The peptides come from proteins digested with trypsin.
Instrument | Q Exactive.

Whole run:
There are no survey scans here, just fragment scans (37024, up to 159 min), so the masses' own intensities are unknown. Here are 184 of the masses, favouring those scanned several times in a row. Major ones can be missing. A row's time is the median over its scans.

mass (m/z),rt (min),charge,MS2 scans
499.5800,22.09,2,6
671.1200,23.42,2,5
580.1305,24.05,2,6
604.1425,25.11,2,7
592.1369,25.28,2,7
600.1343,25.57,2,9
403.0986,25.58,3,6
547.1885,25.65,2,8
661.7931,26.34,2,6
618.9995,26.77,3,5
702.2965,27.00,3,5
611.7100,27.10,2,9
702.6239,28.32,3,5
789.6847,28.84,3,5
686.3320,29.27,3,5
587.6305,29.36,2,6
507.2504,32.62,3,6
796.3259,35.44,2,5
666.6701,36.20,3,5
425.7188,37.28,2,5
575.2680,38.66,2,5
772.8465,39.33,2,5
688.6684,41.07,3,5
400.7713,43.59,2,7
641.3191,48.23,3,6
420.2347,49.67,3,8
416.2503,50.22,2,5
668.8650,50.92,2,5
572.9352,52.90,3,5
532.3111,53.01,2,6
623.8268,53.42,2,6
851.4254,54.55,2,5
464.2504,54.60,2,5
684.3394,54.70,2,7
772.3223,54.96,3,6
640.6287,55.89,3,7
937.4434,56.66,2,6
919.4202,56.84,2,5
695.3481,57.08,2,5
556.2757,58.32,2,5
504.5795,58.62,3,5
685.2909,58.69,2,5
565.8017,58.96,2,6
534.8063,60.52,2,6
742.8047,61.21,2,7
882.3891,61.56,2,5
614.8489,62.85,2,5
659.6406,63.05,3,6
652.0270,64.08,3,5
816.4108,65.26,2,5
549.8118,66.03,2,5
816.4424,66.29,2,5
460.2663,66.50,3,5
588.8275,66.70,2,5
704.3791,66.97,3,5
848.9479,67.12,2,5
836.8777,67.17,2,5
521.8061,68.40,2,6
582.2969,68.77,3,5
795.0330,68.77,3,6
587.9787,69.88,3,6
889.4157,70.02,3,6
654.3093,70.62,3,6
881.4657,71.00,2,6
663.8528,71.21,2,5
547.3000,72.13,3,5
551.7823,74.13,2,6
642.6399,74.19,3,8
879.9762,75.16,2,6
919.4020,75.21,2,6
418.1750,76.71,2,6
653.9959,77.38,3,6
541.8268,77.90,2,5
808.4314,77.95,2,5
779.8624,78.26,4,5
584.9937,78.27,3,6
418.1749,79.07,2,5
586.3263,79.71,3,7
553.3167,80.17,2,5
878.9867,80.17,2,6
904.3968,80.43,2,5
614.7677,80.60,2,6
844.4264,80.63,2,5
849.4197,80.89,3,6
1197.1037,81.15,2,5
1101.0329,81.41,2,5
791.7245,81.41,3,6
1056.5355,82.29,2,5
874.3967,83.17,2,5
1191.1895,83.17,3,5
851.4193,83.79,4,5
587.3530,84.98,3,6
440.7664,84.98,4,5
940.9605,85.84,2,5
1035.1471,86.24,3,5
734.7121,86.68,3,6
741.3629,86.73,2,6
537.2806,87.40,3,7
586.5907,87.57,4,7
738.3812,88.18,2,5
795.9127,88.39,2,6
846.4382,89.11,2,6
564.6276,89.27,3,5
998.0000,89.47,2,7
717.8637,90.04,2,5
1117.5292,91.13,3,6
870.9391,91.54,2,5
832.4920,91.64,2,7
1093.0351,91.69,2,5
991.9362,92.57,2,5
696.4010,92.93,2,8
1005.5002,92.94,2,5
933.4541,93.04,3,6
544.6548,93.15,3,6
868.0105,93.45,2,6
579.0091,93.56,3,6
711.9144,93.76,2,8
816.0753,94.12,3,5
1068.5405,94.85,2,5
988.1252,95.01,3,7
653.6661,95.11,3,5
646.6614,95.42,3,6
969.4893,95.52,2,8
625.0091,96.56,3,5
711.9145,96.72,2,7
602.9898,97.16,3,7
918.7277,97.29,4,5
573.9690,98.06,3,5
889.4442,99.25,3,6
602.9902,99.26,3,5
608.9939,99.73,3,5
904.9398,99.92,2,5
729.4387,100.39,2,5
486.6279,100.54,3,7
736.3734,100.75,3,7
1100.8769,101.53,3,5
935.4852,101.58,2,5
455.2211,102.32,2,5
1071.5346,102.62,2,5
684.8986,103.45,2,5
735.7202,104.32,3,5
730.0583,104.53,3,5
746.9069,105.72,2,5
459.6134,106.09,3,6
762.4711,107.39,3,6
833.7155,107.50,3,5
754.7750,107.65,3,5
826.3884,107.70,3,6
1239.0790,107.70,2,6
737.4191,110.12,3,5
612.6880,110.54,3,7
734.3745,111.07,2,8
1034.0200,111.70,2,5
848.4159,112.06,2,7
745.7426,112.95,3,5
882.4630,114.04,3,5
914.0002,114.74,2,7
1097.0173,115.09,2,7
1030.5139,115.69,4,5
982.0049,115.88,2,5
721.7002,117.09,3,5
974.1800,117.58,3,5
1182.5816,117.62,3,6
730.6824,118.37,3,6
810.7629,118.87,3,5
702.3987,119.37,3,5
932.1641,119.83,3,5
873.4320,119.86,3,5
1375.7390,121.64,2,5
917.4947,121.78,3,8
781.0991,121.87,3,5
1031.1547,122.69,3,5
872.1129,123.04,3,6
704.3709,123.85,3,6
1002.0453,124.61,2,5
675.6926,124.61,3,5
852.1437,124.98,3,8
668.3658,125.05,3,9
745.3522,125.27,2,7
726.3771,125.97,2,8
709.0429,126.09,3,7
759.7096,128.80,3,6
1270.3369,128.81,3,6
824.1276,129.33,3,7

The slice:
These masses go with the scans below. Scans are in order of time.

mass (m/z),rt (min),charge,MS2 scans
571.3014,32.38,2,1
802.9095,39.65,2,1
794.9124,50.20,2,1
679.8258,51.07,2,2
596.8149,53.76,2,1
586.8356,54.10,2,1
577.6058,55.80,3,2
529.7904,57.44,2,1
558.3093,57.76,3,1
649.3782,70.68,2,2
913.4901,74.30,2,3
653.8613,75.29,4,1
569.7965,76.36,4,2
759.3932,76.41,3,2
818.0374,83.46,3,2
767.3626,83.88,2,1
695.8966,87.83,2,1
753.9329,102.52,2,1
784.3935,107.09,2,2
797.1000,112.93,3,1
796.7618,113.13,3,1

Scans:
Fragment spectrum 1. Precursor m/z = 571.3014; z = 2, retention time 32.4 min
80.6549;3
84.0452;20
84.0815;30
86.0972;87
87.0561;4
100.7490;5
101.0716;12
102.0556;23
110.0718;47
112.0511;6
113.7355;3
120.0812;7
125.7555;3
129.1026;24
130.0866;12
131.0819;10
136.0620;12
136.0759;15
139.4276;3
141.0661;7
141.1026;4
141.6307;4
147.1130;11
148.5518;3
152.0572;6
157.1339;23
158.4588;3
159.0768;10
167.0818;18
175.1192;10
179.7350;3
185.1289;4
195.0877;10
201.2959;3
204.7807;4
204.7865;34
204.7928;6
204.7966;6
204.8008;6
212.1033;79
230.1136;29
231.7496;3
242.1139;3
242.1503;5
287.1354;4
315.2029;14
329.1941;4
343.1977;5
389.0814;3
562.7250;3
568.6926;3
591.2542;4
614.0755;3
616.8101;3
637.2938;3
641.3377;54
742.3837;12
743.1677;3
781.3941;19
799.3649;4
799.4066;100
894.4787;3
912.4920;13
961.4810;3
Putative peptide: ASAIGTPNTGPR
Certainty: confident, 99%
Other possibilities: none
Peak identities: 799.4066 = y8, 86.0972 = imm(L/I), 212.1033 = b3-H2O, 641.3377 = y6, 230.1136 = b3, 157.1339 = AI-CO internal, 781.3941 = y8-H2O, 315.2029 = a4, 912.4920 = y9, 742.3837 = y7, 159.0768 = b2, 175.1192 = y1, 131.0819 = a2, 141.0661 = b2-H2O, 343.1977 = b4, 242.1503 = AIG internal, 329.1941 = y3, 185.1289 = AI internal, 87.0561 = imm(N), 894.4787 = y9-H2O

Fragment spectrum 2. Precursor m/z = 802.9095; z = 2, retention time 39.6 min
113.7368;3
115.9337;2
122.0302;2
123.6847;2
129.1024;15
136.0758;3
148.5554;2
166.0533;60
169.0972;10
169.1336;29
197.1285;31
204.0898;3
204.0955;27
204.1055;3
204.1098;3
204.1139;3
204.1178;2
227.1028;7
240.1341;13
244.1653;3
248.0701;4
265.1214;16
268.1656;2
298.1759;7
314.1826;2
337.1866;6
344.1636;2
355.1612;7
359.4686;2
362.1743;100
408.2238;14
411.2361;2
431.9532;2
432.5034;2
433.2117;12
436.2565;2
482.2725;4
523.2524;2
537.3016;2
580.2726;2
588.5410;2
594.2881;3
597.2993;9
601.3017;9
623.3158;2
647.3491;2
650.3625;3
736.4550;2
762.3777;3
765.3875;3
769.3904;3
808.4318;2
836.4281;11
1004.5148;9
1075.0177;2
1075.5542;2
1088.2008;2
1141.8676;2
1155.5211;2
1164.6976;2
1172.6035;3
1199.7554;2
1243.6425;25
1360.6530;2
Putative peptide: GGKPEQPAAPAPAAPVM[+15.9949]
Certainty: confident, 99%
Other possibilities: none
Peak identities: 362.1743 = y3, 166.0533 = y1, 197.1285 = PV internal, 169.1336 = PV-CO internal, 1243.6425 = b14, 265.1214 = y2, 408.2238 = PAAPA internal, 240.1341 = PAA internal, 433.2117 = y4, 836.4281 = b9, 169.0972 = PA internal, 601.3017 = y6, 1004.5148 = b11, 597.2993 = b6, 355.1612 = PEQ internal, 227.1028 = PE internal, 298.1759 = y3-CH4SO, 337.1866 = PAAP internal, 765.3875 = b8, 1172.6035 = b13, 769.3904 = y8, 594.2881 = PEQPAA internal, 268.1656 = APV internal, 436.2565 = PAAPV internal, 523.2524 = PEQPA internal, 344.1636 = y3-H2O, 580.2726 = b6-NH3, 808.4318 = a9, 537.3016 = y6-CH4SO

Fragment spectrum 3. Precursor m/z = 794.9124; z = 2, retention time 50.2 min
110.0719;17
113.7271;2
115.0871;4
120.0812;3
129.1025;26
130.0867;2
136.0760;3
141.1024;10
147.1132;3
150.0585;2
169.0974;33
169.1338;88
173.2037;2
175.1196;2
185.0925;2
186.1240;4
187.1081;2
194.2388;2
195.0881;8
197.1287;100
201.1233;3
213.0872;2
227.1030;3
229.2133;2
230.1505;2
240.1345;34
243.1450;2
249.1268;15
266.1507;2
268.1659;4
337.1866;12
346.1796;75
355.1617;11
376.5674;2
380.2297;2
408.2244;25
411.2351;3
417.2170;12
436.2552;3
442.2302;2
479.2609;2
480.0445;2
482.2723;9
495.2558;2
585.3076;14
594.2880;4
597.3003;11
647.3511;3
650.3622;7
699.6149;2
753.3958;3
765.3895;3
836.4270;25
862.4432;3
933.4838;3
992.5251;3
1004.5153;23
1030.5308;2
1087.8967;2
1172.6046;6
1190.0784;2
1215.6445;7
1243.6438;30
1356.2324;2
Compared with scan 2, this peptide measures about 15.99 Da lighter. The peaks in common include scan 2's b6, b8, b9, b11, b13 and b14. Moved by the same mass: scan 2's y1 to 150.0585, y2 to 249.1268, y3 to 346.1796, y4 to 417.2170, y6 to 585.3076.
Putative peptide: GGKPEQPAAPAPAAPVM
Certainty: confident, 99%
Other possibilities: none
Peak identities: 346.1796 = y3, 240.1345 = PAA internal, 1243.6438 = b14, 836.4270 = b9, 408.2244 = PAAPA internal, 1004.5153 = b11, 249.1268 = y2, 585.3076 = y6, 417.2170 = y4, 337.1866 = PAAP internal, 597.3003 = b6, 355.1617 = PEQ internal, 1215.6445 = a14, 1172.6046 = b13, 268.1659 = APV internal, 594.2880 = PEQPAA internal, 436.2552 = PAAPV internal, 992.5251 = y11, 765.3895 = b8, 753.3958 = y8, 933.4838 = b10, 150.0585 = y1, 243.1450 = b3, 266.1507 = PAP internal

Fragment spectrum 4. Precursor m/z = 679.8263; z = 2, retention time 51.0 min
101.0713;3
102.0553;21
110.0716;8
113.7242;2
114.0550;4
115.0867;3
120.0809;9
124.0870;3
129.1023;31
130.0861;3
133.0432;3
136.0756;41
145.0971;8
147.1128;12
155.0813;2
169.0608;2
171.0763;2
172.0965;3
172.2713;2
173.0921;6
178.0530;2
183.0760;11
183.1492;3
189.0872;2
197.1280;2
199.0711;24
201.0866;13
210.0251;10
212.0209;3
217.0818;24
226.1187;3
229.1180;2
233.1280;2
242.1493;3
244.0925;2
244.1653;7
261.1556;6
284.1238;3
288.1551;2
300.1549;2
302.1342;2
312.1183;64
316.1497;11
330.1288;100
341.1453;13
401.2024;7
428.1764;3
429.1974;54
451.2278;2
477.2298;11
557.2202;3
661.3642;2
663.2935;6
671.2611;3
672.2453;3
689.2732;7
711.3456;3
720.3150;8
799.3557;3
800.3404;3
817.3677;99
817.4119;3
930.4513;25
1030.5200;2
Putative peptide: [+42.0106]-ASEVLPGGESENK
Certainty: confident, 99%
Other possibilities: none
Peak identities: 330.1288 = b3, 817.3677 = y8, 312.1183 = b3-H2O, 429.1974 = b4, 129.1023 = y1-H2O, 930.4513 = y9, 199.0711 = SE-H2O internal, 217.0818 = SE internal, 102.0553 = imm(E), 201.0866 = b2, 341.1453 = PGGE internal, 147.1128 = y1, 183.0760 = b2-H2O, 477.2298 = y4, 316.1497 = SEV internal, 720.3150 = y7, 401.2024 = a4, 261.1556 = y2, 173.0921 = a2, 663.2935 = y6, 114.0550 = b1, 557.2202 = PGGESE internal, 130.0861 = y1-NH3, 800.3404 = y8-NH3, 799.3557 = y8-H2O, 428.1764 = PGGES internal, 189.0872 = SE-CO internal, 229.1180 = EV internal, 155.0813 = PG internal, 302.1342 = a3, 244.0925 = EN internal

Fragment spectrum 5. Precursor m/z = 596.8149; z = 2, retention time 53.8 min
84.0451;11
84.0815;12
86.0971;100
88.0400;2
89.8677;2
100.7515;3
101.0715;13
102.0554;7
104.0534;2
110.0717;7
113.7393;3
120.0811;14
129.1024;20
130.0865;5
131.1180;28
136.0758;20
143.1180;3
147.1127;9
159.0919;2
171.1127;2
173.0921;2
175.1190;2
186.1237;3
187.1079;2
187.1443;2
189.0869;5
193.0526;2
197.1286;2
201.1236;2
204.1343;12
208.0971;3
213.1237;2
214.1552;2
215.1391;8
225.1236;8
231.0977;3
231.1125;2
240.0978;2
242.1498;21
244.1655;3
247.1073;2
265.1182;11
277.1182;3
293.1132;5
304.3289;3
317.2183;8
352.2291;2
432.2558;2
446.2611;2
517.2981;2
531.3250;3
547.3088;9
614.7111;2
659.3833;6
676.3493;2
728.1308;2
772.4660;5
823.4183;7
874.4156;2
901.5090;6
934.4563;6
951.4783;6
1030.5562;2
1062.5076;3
Putative peptide: LQQFETELGK
Certainty: confident, 99%
Other possibilities: none
Peak identities: 86.0971 = imm(L/I), 242.1498 = b2, 129.1024 = y1-H2O, 120.0811 = imm(F), 101.0715 = imm(Q), 84.0815 = imm(K-NH3), 204.1343 = y2, 84.0451 = imm(E-H2O), 547.3088 = y5, 147.1127 = y1, 225.1236 = b2-NH3, 317.2183 = y3, 823.4183 = y7, 102.0554 = imm(E), 934.4563 = y8-NH3, 951.4783 = y8, 130.0865 = y1-NH3, 186.1237 = y2-H2O, 1062.5076 = y9-NH3, 277.1182 = FE internal, 143.1180 = LG-CO internal, 231.0977 = ET internal, 676.3493 = y6, 214.1552 = a2, 446.2611 = y4, 187.1079 = y2-NH3, 171.1127 = LG internal

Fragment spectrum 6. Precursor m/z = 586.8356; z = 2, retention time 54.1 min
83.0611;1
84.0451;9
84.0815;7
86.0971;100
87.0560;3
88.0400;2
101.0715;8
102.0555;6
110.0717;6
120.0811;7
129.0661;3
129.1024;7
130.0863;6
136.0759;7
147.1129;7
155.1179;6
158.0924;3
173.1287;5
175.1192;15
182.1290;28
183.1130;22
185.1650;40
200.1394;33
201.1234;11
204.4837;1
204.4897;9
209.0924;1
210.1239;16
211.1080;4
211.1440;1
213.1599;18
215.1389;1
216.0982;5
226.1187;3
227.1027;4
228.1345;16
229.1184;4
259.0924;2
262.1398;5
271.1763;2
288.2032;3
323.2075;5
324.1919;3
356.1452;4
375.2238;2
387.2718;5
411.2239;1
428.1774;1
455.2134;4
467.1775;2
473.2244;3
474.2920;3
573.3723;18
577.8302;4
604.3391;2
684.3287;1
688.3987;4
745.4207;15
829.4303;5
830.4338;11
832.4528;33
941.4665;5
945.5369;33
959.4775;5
Putative peptide: QVLSGDSVVIR
Certainty: confident, 99%
Other possibilities: none
Peak identities: 86.0971 = imm(L/I), 185.1650 = VL-CO internal, 200.1394 = a2, 832.4528 = y8, 945.5369 = y9, 183.1130 = LS-H2O internal, 213.1599 = VL internal, 573.3723 = y5, 210.1239 = b2-H2O, 228.1345 = b2, 745.4207 = y7, 175.1192 = y1, 201.1234 = LS internal, 84.0451 = imm(Q-NH3), 101.0715 = a1, 387.2718 = y3, 173.1287 = LS-CO internal, 323.2075 = b3-H2O, 211.1080 = b2-NH3, 688.3987 = y6, 577.8302 = precursor-H2O 2+, 158.0924 = y1-NH3, 324.1919 = b3-NH3, 288.2032 = y2, 88.0400 = imm(D), 271.1763 = y2-NH3, 411.2239 = b4-NH3

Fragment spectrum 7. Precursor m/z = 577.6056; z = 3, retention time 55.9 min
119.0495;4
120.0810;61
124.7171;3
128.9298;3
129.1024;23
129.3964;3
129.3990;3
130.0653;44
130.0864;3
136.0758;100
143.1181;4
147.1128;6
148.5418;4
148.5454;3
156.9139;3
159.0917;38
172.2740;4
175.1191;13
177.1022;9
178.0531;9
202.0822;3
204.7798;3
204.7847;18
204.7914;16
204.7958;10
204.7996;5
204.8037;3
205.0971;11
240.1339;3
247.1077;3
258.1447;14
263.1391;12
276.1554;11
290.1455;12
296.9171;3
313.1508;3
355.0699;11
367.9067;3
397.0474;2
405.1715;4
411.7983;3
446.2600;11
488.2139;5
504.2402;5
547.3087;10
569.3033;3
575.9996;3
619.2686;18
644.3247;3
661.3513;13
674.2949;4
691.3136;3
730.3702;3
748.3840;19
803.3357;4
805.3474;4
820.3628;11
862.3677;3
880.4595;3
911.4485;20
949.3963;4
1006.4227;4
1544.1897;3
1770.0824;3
Putative peptide: KFDNWEYSNTGIEK
Certainty: confident, 99%
Other possibilities: none
Peak identities: 136.0758 = imm(Y), 120.0810 = imm(F), 159.0917 = imm(W), 129.1024 = y1-H2O, 911.4485 = y8, 748.3840 = y7, 258.1447 = y2-H2O, 661.3513 = y6, 446.2600 = y4, 820.3628 = b6, 276.1554 = y2, 547.3087 = y5, 147.1128 = y1, 488.2139 = b4-NH3, 674.2949 = b5-NH3, 803.3357 = b6-NH3, 130.0864 = y1-NH3, 691.3136 = b5, 644.3247 = y6-NH3, 730.3702 = y7-H2O, 202.0822 = SN internal

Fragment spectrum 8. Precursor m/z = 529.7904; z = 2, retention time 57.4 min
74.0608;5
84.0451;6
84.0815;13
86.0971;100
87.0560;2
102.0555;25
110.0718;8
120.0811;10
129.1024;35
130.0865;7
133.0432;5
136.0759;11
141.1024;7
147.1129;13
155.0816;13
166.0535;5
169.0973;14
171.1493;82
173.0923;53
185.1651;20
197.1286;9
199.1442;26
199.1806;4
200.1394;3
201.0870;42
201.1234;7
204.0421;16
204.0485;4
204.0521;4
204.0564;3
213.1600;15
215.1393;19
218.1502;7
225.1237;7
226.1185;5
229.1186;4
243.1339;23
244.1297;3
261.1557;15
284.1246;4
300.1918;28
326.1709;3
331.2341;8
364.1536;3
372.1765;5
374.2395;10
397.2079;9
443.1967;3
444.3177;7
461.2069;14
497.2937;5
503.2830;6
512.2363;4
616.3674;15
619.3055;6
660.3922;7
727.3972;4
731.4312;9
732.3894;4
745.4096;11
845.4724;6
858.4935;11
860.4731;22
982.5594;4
Putative peptide: AELELEINK
Certainty: confident, 99%
Other possibilities: none
Peak identities: 86.0971 = imm(L/I), 173.0923 = a2, 201.0870 = b2, 129.1024 = y1-H2O, 102.0555 = imm(E), 261.1557 = y2, 616.3674 = y5, 147.1129 = y1, 84.0815 = imm(K-NH3), 745.4096 = y6, 858.4935 = y7, 374.2395 = y3, 130.0865 = y1-NH3, 84.0451 = imm(E-H2O), 503.2830 = y4, 372.1765 = ELE internal, 727.3972 = y6-H2O, 244.1297 = y2-NH3, 87.0560 = imm(N)

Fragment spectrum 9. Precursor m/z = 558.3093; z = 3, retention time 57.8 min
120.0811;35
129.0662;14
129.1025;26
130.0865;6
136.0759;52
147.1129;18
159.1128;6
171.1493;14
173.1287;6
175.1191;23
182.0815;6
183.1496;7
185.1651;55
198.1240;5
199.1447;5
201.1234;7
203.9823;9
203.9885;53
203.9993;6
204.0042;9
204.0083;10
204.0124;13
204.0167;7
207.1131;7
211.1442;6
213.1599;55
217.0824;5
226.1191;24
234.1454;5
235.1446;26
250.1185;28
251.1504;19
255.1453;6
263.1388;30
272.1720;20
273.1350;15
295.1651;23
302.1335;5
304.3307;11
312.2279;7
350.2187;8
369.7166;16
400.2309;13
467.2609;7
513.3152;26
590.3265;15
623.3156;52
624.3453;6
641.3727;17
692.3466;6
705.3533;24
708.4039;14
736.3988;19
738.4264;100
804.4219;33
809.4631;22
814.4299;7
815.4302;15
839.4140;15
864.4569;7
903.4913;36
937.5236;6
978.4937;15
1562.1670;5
Putative peptide: IHVTDGLQAPQLQPR
Certainty: confident, 99%
Other possibilities: none
Peak identities: 738.4264 = y6, 623.3156 = b6, 513.3152 = y4, 175.1191 = y1, 809.4631 = y7, 272.1720 = y2, 736.3988 = b7, 251.1504 = b2, 641.3727 = y5, 369.7166 = y6 2+, 708.4039 = a7, 400.2309 = y3, 350.2187 = b3, 467.2609 = PQLQ internal, 864.4569 = b8, 937.5236 = y8, 255.1453 = y2-NH3, 624.3453 = y5-NH3

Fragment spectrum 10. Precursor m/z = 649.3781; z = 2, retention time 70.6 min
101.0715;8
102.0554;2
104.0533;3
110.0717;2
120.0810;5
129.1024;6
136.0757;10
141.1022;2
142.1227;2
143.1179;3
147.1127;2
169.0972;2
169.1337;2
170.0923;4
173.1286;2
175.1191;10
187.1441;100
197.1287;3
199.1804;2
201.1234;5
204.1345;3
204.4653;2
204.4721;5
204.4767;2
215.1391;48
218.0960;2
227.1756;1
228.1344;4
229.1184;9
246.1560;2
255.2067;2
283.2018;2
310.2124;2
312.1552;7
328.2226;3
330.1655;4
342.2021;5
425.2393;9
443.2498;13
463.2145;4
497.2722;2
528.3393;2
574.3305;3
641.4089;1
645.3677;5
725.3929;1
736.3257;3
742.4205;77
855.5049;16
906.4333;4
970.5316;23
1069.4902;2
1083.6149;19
Putative peptide: TIIDLPATNIAR
Certainty: confident, 99%
Other possibilities: none
Peak identities: 187.1441 = a2, 742.4205 = y7, 215.1391 = b2, 970.5316 = y9, 1083.6149 = y10, 855.5049 = y8, 443.2498 = b4, 175.1191 = y1, 229.1184 = ID internal, 425.2393 = b4-H2O, 201.1234 = ID-CO internal, 342.2021 = IID internal, 645.3677 = y6, 228.1344 = NI internal, 197.1287 = b2-H2O, 574.3305 = y5, 328.2226 = b3, 310.2124 = b3-H2O, 199.1804 = II-CO internal, 246.1560 = y2, 497.2722 = PATNI internal, 141.1022 = PA-CO internal, 169.0972 = PA internal, 725.3929 = y7-NH3, 227.1756 = II internal

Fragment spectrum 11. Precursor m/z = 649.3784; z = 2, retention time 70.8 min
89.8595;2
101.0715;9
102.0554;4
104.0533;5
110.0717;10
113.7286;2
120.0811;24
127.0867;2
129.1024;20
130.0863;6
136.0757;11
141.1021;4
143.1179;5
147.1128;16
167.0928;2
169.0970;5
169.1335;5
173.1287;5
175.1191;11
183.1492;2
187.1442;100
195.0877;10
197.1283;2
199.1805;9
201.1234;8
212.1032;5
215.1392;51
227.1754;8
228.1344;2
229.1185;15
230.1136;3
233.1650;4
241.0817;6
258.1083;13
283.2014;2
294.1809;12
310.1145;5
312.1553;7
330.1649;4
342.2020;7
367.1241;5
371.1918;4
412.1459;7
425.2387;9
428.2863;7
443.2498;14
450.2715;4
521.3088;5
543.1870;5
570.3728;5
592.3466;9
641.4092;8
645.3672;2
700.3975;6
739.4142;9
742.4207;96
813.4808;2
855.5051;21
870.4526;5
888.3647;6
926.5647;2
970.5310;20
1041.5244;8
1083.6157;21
Same precursor as scan 10 and at about the same time. The peaks in common include that scan's b2, b4, y1, y6, y7, y8, y9 and y10.
Putative peptide: TIIDLPATNIAR
Certainty: confident, 99%
Other possibilities: none
Peak identities: 187.1442 = a2, 742.4207 = y7, 215.1392 = b2, 855.5051 = y8, 1083.6157 = y10, 970.5310 = y9, 229.1185 = ID internal, 443.2498 = b4, 175.1191 = y1, 425.2387 = b4-H2O, 199.1805 = II-CO internal, 201.1234 = ID-CO internal, 227.1754 = II internal, 342.2020 = IID internal, 169.0970 = PA internal, 141.1021 = PA-CO internal, 645.3672 = y6, 228.1344 = NI internal, 197.1283 = b2-H2O

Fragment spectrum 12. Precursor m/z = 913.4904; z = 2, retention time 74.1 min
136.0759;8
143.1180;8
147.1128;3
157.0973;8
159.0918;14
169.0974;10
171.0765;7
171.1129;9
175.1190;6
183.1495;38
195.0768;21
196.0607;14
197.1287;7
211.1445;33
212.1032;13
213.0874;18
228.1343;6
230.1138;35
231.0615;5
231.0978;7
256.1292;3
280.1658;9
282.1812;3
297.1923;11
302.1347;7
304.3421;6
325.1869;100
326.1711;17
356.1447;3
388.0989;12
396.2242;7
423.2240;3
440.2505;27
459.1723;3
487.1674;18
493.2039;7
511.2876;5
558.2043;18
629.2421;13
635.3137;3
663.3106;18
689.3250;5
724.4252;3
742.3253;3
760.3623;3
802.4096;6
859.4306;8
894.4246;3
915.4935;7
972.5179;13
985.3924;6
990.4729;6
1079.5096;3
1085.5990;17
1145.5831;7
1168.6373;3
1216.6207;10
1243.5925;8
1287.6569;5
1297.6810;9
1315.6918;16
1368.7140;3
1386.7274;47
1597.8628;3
Putative peptide: VAPEEHPVLLTEAPLNP
Certainty: confident, 99%
Other possibilities: none
Peak identities: 325.1869 = y3-H2O, 1386.7274 = b13, 230.1138 = y2, 440.2505 = y4, 213.0874 = y2-NH3, 663.3106 = b6, 326.1711 = y3-NH3, 1085.5990 = b10, 1315.6918 = b12, 972.5179 = b9, 212.1032 = y2-H2O, 1297.6810 = b12-H2O, 171.1129 = b2, 143.1180 = a2, 859.4306 = b8, 302.1347 = TEA internal, 396.2242 = APLN internal, 493.2039 = PEEH internal, 689.3250 = PEEHPV internal, 511.2876 = y5, 1368.7140 = b13-H2O, 282.1812 = APL internal, 635.3137 = a6, 356.1447 = PEE internal, 1168.6373 = b11-H2O, 760.3623 = b7, 423.2240 = y4-NH3

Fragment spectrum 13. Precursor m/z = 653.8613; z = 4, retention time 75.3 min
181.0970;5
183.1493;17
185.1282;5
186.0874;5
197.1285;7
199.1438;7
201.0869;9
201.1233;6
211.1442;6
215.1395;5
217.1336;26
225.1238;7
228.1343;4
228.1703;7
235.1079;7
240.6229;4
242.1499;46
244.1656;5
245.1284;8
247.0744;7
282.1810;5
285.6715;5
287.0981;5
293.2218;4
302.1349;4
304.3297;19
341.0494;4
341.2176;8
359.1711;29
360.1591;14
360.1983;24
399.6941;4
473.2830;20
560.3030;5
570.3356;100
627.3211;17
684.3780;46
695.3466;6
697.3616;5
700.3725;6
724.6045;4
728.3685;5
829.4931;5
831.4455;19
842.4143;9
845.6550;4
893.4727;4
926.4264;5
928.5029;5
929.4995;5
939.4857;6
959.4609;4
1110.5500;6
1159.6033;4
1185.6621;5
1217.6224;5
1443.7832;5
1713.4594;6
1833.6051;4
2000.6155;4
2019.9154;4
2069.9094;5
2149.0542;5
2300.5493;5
Putative peptide: LQVKPEEHPVLLTEAPFNPIANR
Certainty: probable, 90%
Other possibilities: none
Peak identities: 570.3356 = y5, 242.1499 = b2, 684.3780 = y6, 359.1711 = PFN internal, 217.1336 = PF-CO internal, 360.1983 = y3, 473.2830 = y4, 831.4455 = y7, 183.1493 = PI-CO internal, 201.0869 = EA internal, 341.2176 = b3, 245.1284 = PF internal, 225.1238 = b2-NH3, 197.1285 = PV internal, 228.1703 = VK internal, 211.1442 = PI internal, 929.4995 = y8 isotope, 215.1395 = LT internal, 185.1282 = IA internal, 928.5029 = y8, 282.1810 = PIA internal, 285.6715 = y5 2+, 186.0874 = AN internal, 302.1349 = TEA internal, 228.1343 = QV internal

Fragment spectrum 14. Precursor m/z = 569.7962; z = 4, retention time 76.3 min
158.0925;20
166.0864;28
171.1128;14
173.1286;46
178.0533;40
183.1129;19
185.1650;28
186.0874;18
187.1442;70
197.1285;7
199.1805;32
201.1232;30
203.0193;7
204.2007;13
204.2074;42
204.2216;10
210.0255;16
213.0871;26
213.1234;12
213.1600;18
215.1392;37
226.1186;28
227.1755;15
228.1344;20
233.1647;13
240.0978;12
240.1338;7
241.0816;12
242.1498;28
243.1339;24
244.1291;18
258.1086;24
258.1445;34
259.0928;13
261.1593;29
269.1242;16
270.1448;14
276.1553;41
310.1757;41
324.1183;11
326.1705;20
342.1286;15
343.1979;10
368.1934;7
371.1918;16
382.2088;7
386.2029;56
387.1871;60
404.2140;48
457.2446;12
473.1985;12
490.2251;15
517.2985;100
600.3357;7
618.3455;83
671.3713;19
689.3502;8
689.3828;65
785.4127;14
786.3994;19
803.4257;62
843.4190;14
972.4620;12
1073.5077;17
Putative peptide: DKNDKLEETISSLNATIQEK
Certainty: confident, 99%
Other possibilities: none
Peak identities: 517.2985 = y4, 618.3455 = y5, 187.1442 = TI-CO internal, 689.3828 = y6, 803.4257 = y7, 387.1871 = y3-NH3, 386.2029 = y3-H2O, 404.2140 = y3, 173.1286 = IS-CO internal, 276.1553 = y2, 215.1392 = TI internal, 258.1445 = y2-H2O, 201.1232 = IS internal, 242.1498 = IQ internal, 226.1186 = b2-H2O, 258.1086 = QE internal, 243.1339 = LE internal, 158.0925 = NA-CO internal, 228.1344 = LN internal, 183.1129 = IS-H2O internal, 786.3994 = y7-NH3, 671.3713 = y6-H2O, 244.1291 = b2, 186.0874 = NA internal, 1073.5077 = b9, 371.1918 = IQE internal, 843.4190 = b7, 785.4127 = y7-H2O, 259.0928 = EE internal, 473.1985 = b4, 241.0816 = EE-H2O internal, 240.0978 = QE-H2O internal, 972.4620 = b8, 343.1979 = TIQ internal, 600.3357 = y5-H2O, 197.1285 = TI-H2O internal

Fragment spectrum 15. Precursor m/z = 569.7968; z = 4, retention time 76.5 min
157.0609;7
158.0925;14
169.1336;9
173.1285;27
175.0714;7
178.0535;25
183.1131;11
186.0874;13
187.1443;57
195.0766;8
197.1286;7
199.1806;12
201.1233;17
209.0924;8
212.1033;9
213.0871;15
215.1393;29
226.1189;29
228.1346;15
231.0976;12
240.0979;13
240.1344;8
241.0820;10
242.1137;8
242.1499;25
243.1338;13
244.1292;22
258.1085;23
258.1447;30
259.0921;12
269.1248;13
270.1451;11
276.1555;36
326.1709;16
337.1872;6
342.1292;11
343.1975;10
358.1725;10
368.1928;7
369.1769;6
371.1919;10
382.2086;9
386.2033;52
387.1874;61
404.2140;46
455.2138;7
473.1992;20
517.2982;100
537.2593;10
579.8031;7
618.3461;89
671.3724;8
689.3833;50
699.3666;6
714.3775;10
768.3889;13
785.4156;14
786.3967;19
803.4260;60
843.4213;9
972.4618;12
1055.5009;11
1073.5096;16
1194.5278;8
Same precursor as scan 14 and at about the same time. Shared peaks include that scan's b8, b9, y2, y3, y4, y5, y6 and y7.
Putative peptide: DKNDKLEETISSLNATIQEK
Certainty: confident, 99%
Other possibilities: none
Peak identities: 517.2982 = y4, 618.3461 = y5, 387.1874 = y3-NH3, 803.4260 = y7, 187.1443 = TI-CO internal, 386.2033 = y3-H2O, 689.3833 = y6, 404.2140 = y3, 276.1555 = y2, 258.1447 = y2-H2O, 226.1189 = b2-H2O, 215.1393 = TI internal, 173.1285 = IS-CO internal, 242.1499 = IQ internal, 258.1085 = QE internal, 244.1292 = b2, 473.1992 = b4, 786.3967 = y7-NH3, 201.1233 = IS internal, 1073.5096 = b9, 213.0871 = ET-H2O internal, 228.1346 = LN internal, 785.4156 = y7-H2O, 158.0925 = NA-CO internal, 243.1338 = LE internal, 240.0979 = QE-H2O internal, 186.0874 = NA internal, 231.0976 = ET internal, 259.0921 = EE internal, 972.4618 = b8, 183.1131 = IS-H2O internal, 1055.5009 = b9-H2O, 371.1919 = IQE internal, 537.2593 = b9 2+, 343.1975 = TIQ internal, 241.0820 = EE-H2O internal, 714.3775 = b6, 358.1725 = b3, 843.4213 = b7, 671.3724 = y6-H2O, 197.1286 = TI-H2O internal, 175.0714 = SS internal, 157.0609 = SS-H2O internal

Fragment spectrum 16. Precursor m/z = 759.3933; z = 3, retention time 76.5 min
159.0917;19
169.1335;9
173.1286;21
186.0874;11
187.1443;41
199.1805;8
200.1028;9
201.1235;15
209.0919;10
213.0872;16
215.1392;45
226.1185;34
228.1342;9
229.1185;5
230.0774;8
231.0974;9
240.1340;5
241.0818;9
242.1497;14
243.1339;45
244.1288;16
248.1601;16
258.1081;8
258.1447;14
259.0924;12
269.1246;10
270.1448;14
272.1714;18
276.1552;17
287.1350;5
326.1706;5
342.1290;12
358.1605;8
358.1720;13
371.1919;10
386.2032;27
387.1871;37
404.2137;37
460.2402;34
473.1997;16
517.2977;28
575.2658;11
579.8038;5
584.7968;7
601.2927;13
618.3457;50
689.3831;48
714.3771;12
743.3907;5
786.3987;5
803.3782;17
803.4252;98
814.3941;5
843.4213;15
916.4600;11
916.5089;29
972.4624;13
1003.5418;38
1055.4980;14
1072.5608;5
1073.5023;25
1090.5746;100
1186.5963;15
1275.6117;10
Same neutral mass as scan 15, at another charge and at about the same time. Recurring here: that scan's b8, b9, y2, y3, y4, y5, y6 and y7.
Putative peptide: DKNDKLEETISSLNATIQEK
Certainty: confident, 99%
Other possibilities: none
Peak identities: 1090.5746 = y10, 803.4252 = y7, 618.3457 = y5, 689.3831 = y6, 215.1392 = TI internal, 243.1339 = LE internal, 187.1443 = TI-CO internal, 1003.5418 = y9, 387.1871 = y3-NH3, 404.2137 = y3, 226.1185 = b2-H2O, 916.5089 = y8, 517.2977 = y4, 386.2032 = y3-H2O, 1073.5023 = b9, 173.1286 = IS-CO internal, 276.1552 = y2, 473.1997 = b4, 244.1288 = b2, 213.0872 = ET-H2O internal, 1186.5963 = b10, 201.1235 = IS internal, 843.4213 = b7, 258.1447 = y2-H2O, 1055.4980 = b9-H2O, 242.1497 = IQ internal, 601.2927 = b5, 972.4624 = b8, 358.1720 = b3, 259.0924 = EE internal, 714.3771 = b6, 186.0874 = NA internal, 371.1919 = IQE internal, 269.1246 = NAT-H2O internal, 241.0818 = EE-H2O internal, 228.1342 = LN internal, 231.0974 = ET internal, 230.0774 = ND internal, 258.1081 = QE internal, 584.7968 = b10-H2O 2+, 786.3987 = y7-NH3, 1072.5608 = y10-H2O, 287.1350 = NAT internal

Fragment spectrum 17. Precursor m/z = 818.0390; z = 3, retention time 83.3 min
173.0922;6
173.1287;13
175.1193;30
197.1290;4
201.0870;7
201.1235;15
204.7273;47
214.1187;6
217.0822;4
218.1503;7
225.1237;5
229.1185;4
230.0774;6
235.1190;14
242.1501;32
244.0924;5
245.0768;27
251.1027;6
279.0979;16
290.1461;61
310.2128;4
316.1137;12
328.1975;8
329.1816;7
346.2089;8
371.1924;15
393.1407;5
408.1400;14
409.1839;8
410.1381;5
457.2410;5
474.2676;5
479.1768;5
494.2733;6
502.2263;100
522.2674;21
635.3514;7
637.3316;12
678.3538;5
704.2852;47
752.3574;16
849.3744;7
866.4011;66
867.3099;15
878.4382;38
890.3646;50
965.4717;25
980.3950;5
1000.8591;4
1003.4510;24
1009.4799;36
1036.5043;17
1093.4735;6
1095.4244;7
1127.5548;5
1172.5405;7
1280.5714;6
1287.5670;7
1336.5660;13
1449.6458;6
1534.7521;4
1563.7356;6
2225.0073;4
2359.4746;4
Putative peptide: not identified

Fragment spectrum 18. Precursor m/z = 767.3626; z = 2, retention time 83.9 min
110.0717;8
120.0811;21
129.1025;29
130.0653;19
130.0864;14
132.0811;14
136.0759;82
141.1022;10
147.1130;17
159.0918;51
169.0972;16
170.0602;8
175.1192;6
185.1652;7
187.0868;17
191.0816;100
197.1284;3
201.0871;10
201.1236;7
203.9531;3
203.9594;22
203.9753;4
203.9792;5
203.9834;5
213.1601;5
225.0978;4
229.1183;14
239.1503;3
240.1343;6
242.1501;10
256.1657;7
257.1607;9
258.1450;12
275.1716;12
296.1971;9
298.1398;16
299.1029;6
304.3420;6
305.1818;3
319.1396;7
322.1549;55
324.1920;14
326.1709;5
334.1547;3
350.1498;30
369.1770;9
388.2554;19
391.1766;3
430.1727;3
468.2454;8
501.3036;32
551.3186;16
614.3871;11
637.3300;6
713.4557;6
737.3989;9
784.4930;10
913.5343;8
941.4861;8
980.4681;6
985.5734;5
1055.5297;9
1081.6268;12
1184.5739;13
Putative peptide: YWENGFWYLQK
Certainty: confident, 99%
Other possibilities: none
Peak identities: 136.0759 = imm(Y), 322.1549 = a2, 159.0918 = imm(W), 350.1498 = b2, 129.1025 = y1-H2O, 120.0811 = imm(F), 388.2554 = y3, 147.1130 = y1, 551.3186 = y4, 130.0864 = y1-NH3, 1184.5739 = y9, 275.1716 = y2, 258.1450 = y2-NH3, 242.1501 = LQ internal, 737.3989 = y5, 1055.5297 = y8, 257.1607 = y2-H2O, 941.4861 = y7, 319.1396 = NGF internal, 430.1727 = WEN internal, 334.1547 = FW internal, 391.1766 = GFW internal

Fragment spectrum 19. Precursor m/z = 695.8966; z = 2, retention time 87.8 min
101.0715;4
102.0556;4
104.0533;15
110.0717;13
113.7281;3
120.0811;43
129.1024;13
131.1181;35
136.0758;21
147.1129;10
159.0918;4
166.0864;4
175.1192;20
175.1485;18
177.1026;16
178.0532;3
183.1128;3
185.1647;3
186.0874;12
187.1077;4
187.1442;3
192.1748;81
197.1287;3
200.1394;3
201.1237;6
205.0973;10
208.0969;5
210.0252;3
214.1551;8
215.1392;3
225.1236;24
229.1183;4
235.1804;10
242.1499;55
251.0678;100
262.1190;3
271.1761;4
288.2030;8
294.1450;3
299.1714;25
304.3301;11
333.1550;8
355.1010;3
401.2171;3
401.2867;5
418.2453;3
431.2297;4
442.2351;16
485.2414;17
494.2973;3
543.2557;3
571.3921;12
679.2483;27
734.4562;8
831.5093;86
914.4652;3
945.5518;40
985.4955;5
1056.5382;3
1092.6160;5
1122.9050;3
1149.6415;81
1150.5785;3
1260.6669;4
Putative peptide: IQGFNPYGLIIR
Certainty: confident, 99%
Other possibilities: none
Peak identities: 831.5093 = y7, 1149.6415 = y10, 242.1499 = b2, 120.0811 = imm(F), 945.5518 = y8, 299.1714 = b3, 225.1236 = b2-NH3, 136.0758 = imm(Y), 175.1192 = y1, 177.1026 = GF-CO internal, 186.0874 = QG internal, 571.3921 = y5, 205.0973 = GF internal, 288.2030 = y2, 214.1551 = a2, 333.1550 = QGF internal, 734.4562 = y6, 401.2867 = y3, 1092.6160 = y9, 1260.6669 = y11-NH3, 271.1761 = a3, 101.0715 = imm(Q), 431.2297 = PYGL internal, 262.1190 = FN internal, 543.2557 = b5-NH3

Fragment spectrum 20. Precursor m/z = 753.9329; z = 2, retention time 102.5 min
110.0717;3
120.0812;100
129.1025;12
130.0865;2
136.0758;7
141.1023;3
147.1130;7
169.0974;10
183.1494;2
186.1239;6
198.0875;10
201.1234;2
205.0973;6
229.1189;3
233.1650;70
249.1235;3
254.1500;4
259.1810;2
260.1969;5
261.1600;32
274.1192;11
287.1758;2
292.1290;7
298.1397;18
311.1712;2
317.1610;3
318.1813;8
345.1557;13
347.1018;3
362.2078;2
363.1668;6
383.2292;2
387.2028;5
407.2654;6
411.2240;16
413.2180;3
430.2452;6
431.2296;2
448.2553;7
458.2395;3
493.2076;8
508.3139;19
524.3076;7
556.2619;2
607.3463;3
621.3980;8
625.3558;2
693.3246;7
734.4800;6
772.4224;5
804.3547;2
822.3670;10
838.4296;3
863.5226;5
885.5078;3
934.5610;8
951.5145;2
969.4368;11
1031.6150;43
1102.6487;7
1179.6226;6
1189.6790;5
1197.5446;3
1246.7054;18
Putative peptide: LFGSAPAEIITFLK
Certainty: likely, 75%
Other possibilities: none
Peak identities: 120.0812 = imm(F), 233.1650 = a2, 1031.6150 = y9, 261.1600 = b2, 508.3139 = y4, 298.1397 = PAE internal, 1246.7054 = y12, 411.2240 = PAEI internal, 129.1025 = y1-H2O, 274.1192 = FGS-H2O internal, 169.0974 = AP internal, 621.3980 = y5, 934.5610 = y8, 318.1813 = b3, 524.3076 = PAEII internal, 147.1130 = y1, 292.1290 = FGS internal, 1102.6487 = y10, 407.2654 = y3, 205.0973 = FG internal, 734.4800 = y6, 363.1668 = FGSA internal, 387.2028 = b4-H2O, 863.5226 = y7, 1189.6790 = y11, 260.1969 = y2, 249.1235 = TF internal, 141.1023 = AP-CO internal, 458.2395 = b5-H2O, 362.2078 = ITF internal, 625.3558 = PAEIIT internal, 130.0865 = y1-NH3

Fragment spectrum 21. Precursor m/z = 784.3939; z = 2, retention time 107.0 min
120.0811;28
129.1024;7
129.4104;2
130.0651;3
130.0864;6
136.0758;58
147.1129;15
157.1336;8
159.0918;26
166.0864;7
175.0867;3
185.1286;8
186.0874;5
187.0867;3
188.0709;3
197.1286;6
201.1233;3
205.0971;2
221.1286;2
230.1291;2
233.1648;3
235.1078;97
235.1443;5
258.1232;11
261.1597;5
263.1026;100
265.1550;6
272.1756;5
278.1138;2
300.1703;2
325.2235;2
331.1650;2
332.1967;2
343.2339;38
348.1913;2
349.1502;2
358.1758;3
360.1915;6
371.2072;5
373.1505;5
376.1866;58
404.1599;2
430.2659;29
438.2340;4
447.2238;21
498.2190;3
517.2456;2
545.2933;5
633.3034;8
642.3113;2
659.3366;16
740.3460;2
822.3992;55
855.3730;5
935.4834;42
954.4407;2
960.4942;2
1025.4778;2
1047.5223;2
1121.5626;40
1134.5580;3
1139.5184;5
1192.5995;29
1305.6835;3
Putative peptide: DFLAWLYNDSPVK
Certainty: confident, 99%
Other possibilities: none
Peak identities: 263.1026 = b2, 235.1078 = a2, 376.1866 = b3, 136.0758 = imm(Y), 822.3992 = y7, 935.4834 = y8, 1121.5626 = y9, 343.2339 = y3, 1192.5995 = y10, 430.2659 = y4, 120.0811 = imm(F), 159.0918 = imm(W), 447.2238 = b4, 659.3366 = y6, 147.1129 = y1, 258.1232 = AW internal, 157.1336 = LA-CO internal, 185.1286 = LA internal, 633.3034 = b5, 129.1024 = y1-H2O, 197.1286 = PV internal, 130.0864 = y1-NH3, 545.2933 = y5, 371.2072 = LAW internal, 261.1597 = FL internal, 272.1756 = WL-CO internal, 358.1758 = b3-H2O, 1305.6835 = y11, 233.1648 = FL-CO internal, 278.1138 = YN internal, 325.2235 = y3-H2O, 332.1967 = FLA internal, 230.1291 = AW-CO internal, 642.3113 = y6-NH3, 300.1703 = WL internal, 348.1913 = a3

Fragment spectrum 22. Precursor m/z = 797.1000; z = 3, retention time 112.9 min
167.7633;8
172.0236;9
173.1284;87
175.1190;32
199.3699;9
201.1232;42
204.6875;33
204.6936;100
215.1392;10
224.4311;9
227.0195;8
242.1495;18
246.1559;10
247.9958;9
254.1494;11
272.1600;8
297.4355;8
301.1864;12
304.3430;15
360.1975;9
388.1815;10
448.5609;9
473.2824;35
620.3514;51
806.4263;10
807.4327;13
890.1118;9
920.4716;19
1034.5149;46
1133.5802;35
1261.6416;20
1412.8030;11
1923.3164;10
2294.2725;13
Putative peptide: SLAQETGLTILQVNNWFINAR picked at isotope +1
Certainty: probable, 90%
Other possibilities: none
Peak identities: 173.1284 = a2, 620.3514 = y5, 1034.5149 = y8, 201.1232 = b2, 1133.5802 = y9, 473.2824 = y4, 175.1190 = y1, 1261.6416 = y10, 920.4716 = y7, 242.1495 = LQ internal, 807.4327 = y6 isotope, 254.1494 = b3-H2O, 806.4263 = y6, 215.1392 = LT internal, 246.1559 = y2, 360.1975 = y3, 272.1600 = b3

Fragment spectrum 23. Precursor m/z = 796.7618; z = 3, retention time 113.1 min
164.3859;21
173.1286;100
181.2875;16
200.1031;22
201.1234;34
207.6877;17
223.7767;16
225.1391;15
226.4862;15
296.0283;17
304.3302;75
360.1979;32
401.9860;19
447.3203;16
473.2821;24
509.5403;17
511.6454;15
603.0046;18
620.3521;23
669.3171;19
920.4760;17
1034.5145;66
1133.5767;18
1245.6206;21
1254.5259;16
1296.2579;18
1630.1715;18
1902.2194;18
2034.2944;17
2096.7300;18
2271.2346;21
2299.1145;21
Putative peptide: SLAQETGLTILQVNNWFINAR
Certainty: probable, 90%
Other possibilities: none
Peak identities: 173.1286 = a2, 1034.5145 = y8, 201.1234 = b2, 360.1979 = y3, 473.2821 = y4, 620.3521 = y5, 200.1031 = AQ internal, 669.3171 = b7-H2O, 1133.5767 = y9, 920.4760 = y7

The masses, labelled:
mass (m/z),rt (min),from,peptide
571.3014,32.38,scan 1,ASAIGTPNTGPR
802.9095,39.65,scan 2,GGKPEQPAAPAPAAPVM[+15.9949]
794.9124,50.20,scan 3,GGKPEQPAAPAPAAPVM
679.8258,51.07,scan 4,[+42.0106]-ASEVLPGGESENK
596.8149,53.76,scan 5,LQQFETELGK
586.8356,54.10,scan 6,QVLSGDSVVIR
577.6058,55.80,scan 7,KFDNWEYSNTGIEK
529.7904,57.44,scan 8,AELELEINK
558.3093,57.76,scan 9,IHVTDGLQAPQLQPR
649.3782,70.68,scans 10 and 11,TIIDLPATNIAR
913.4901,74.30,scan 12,VAPEEHPVLLTEAPLNP
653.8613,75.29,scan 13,LQVKPEEHPVLLTEAPFNPIANR
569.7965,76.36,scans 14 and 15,DKNDKLEETISSLNATIQEK
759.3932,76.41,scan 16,DKNDKLEETISSLNATIQEK
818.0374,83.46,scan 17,unassigned
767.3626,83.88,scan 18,YWENGFWYLQK
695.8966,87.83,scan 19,IQGFNPYGLIIR
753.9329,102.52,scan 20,LFGSAPAEIITFLK (uncertain)
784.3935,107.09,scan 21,DFLAWLYNDSPVK
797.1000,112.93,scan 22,SLAQETGLTILQVNNWFINAR picked at isotope +1
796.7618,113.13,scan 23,SLAQETGLTILQVNNWFINAR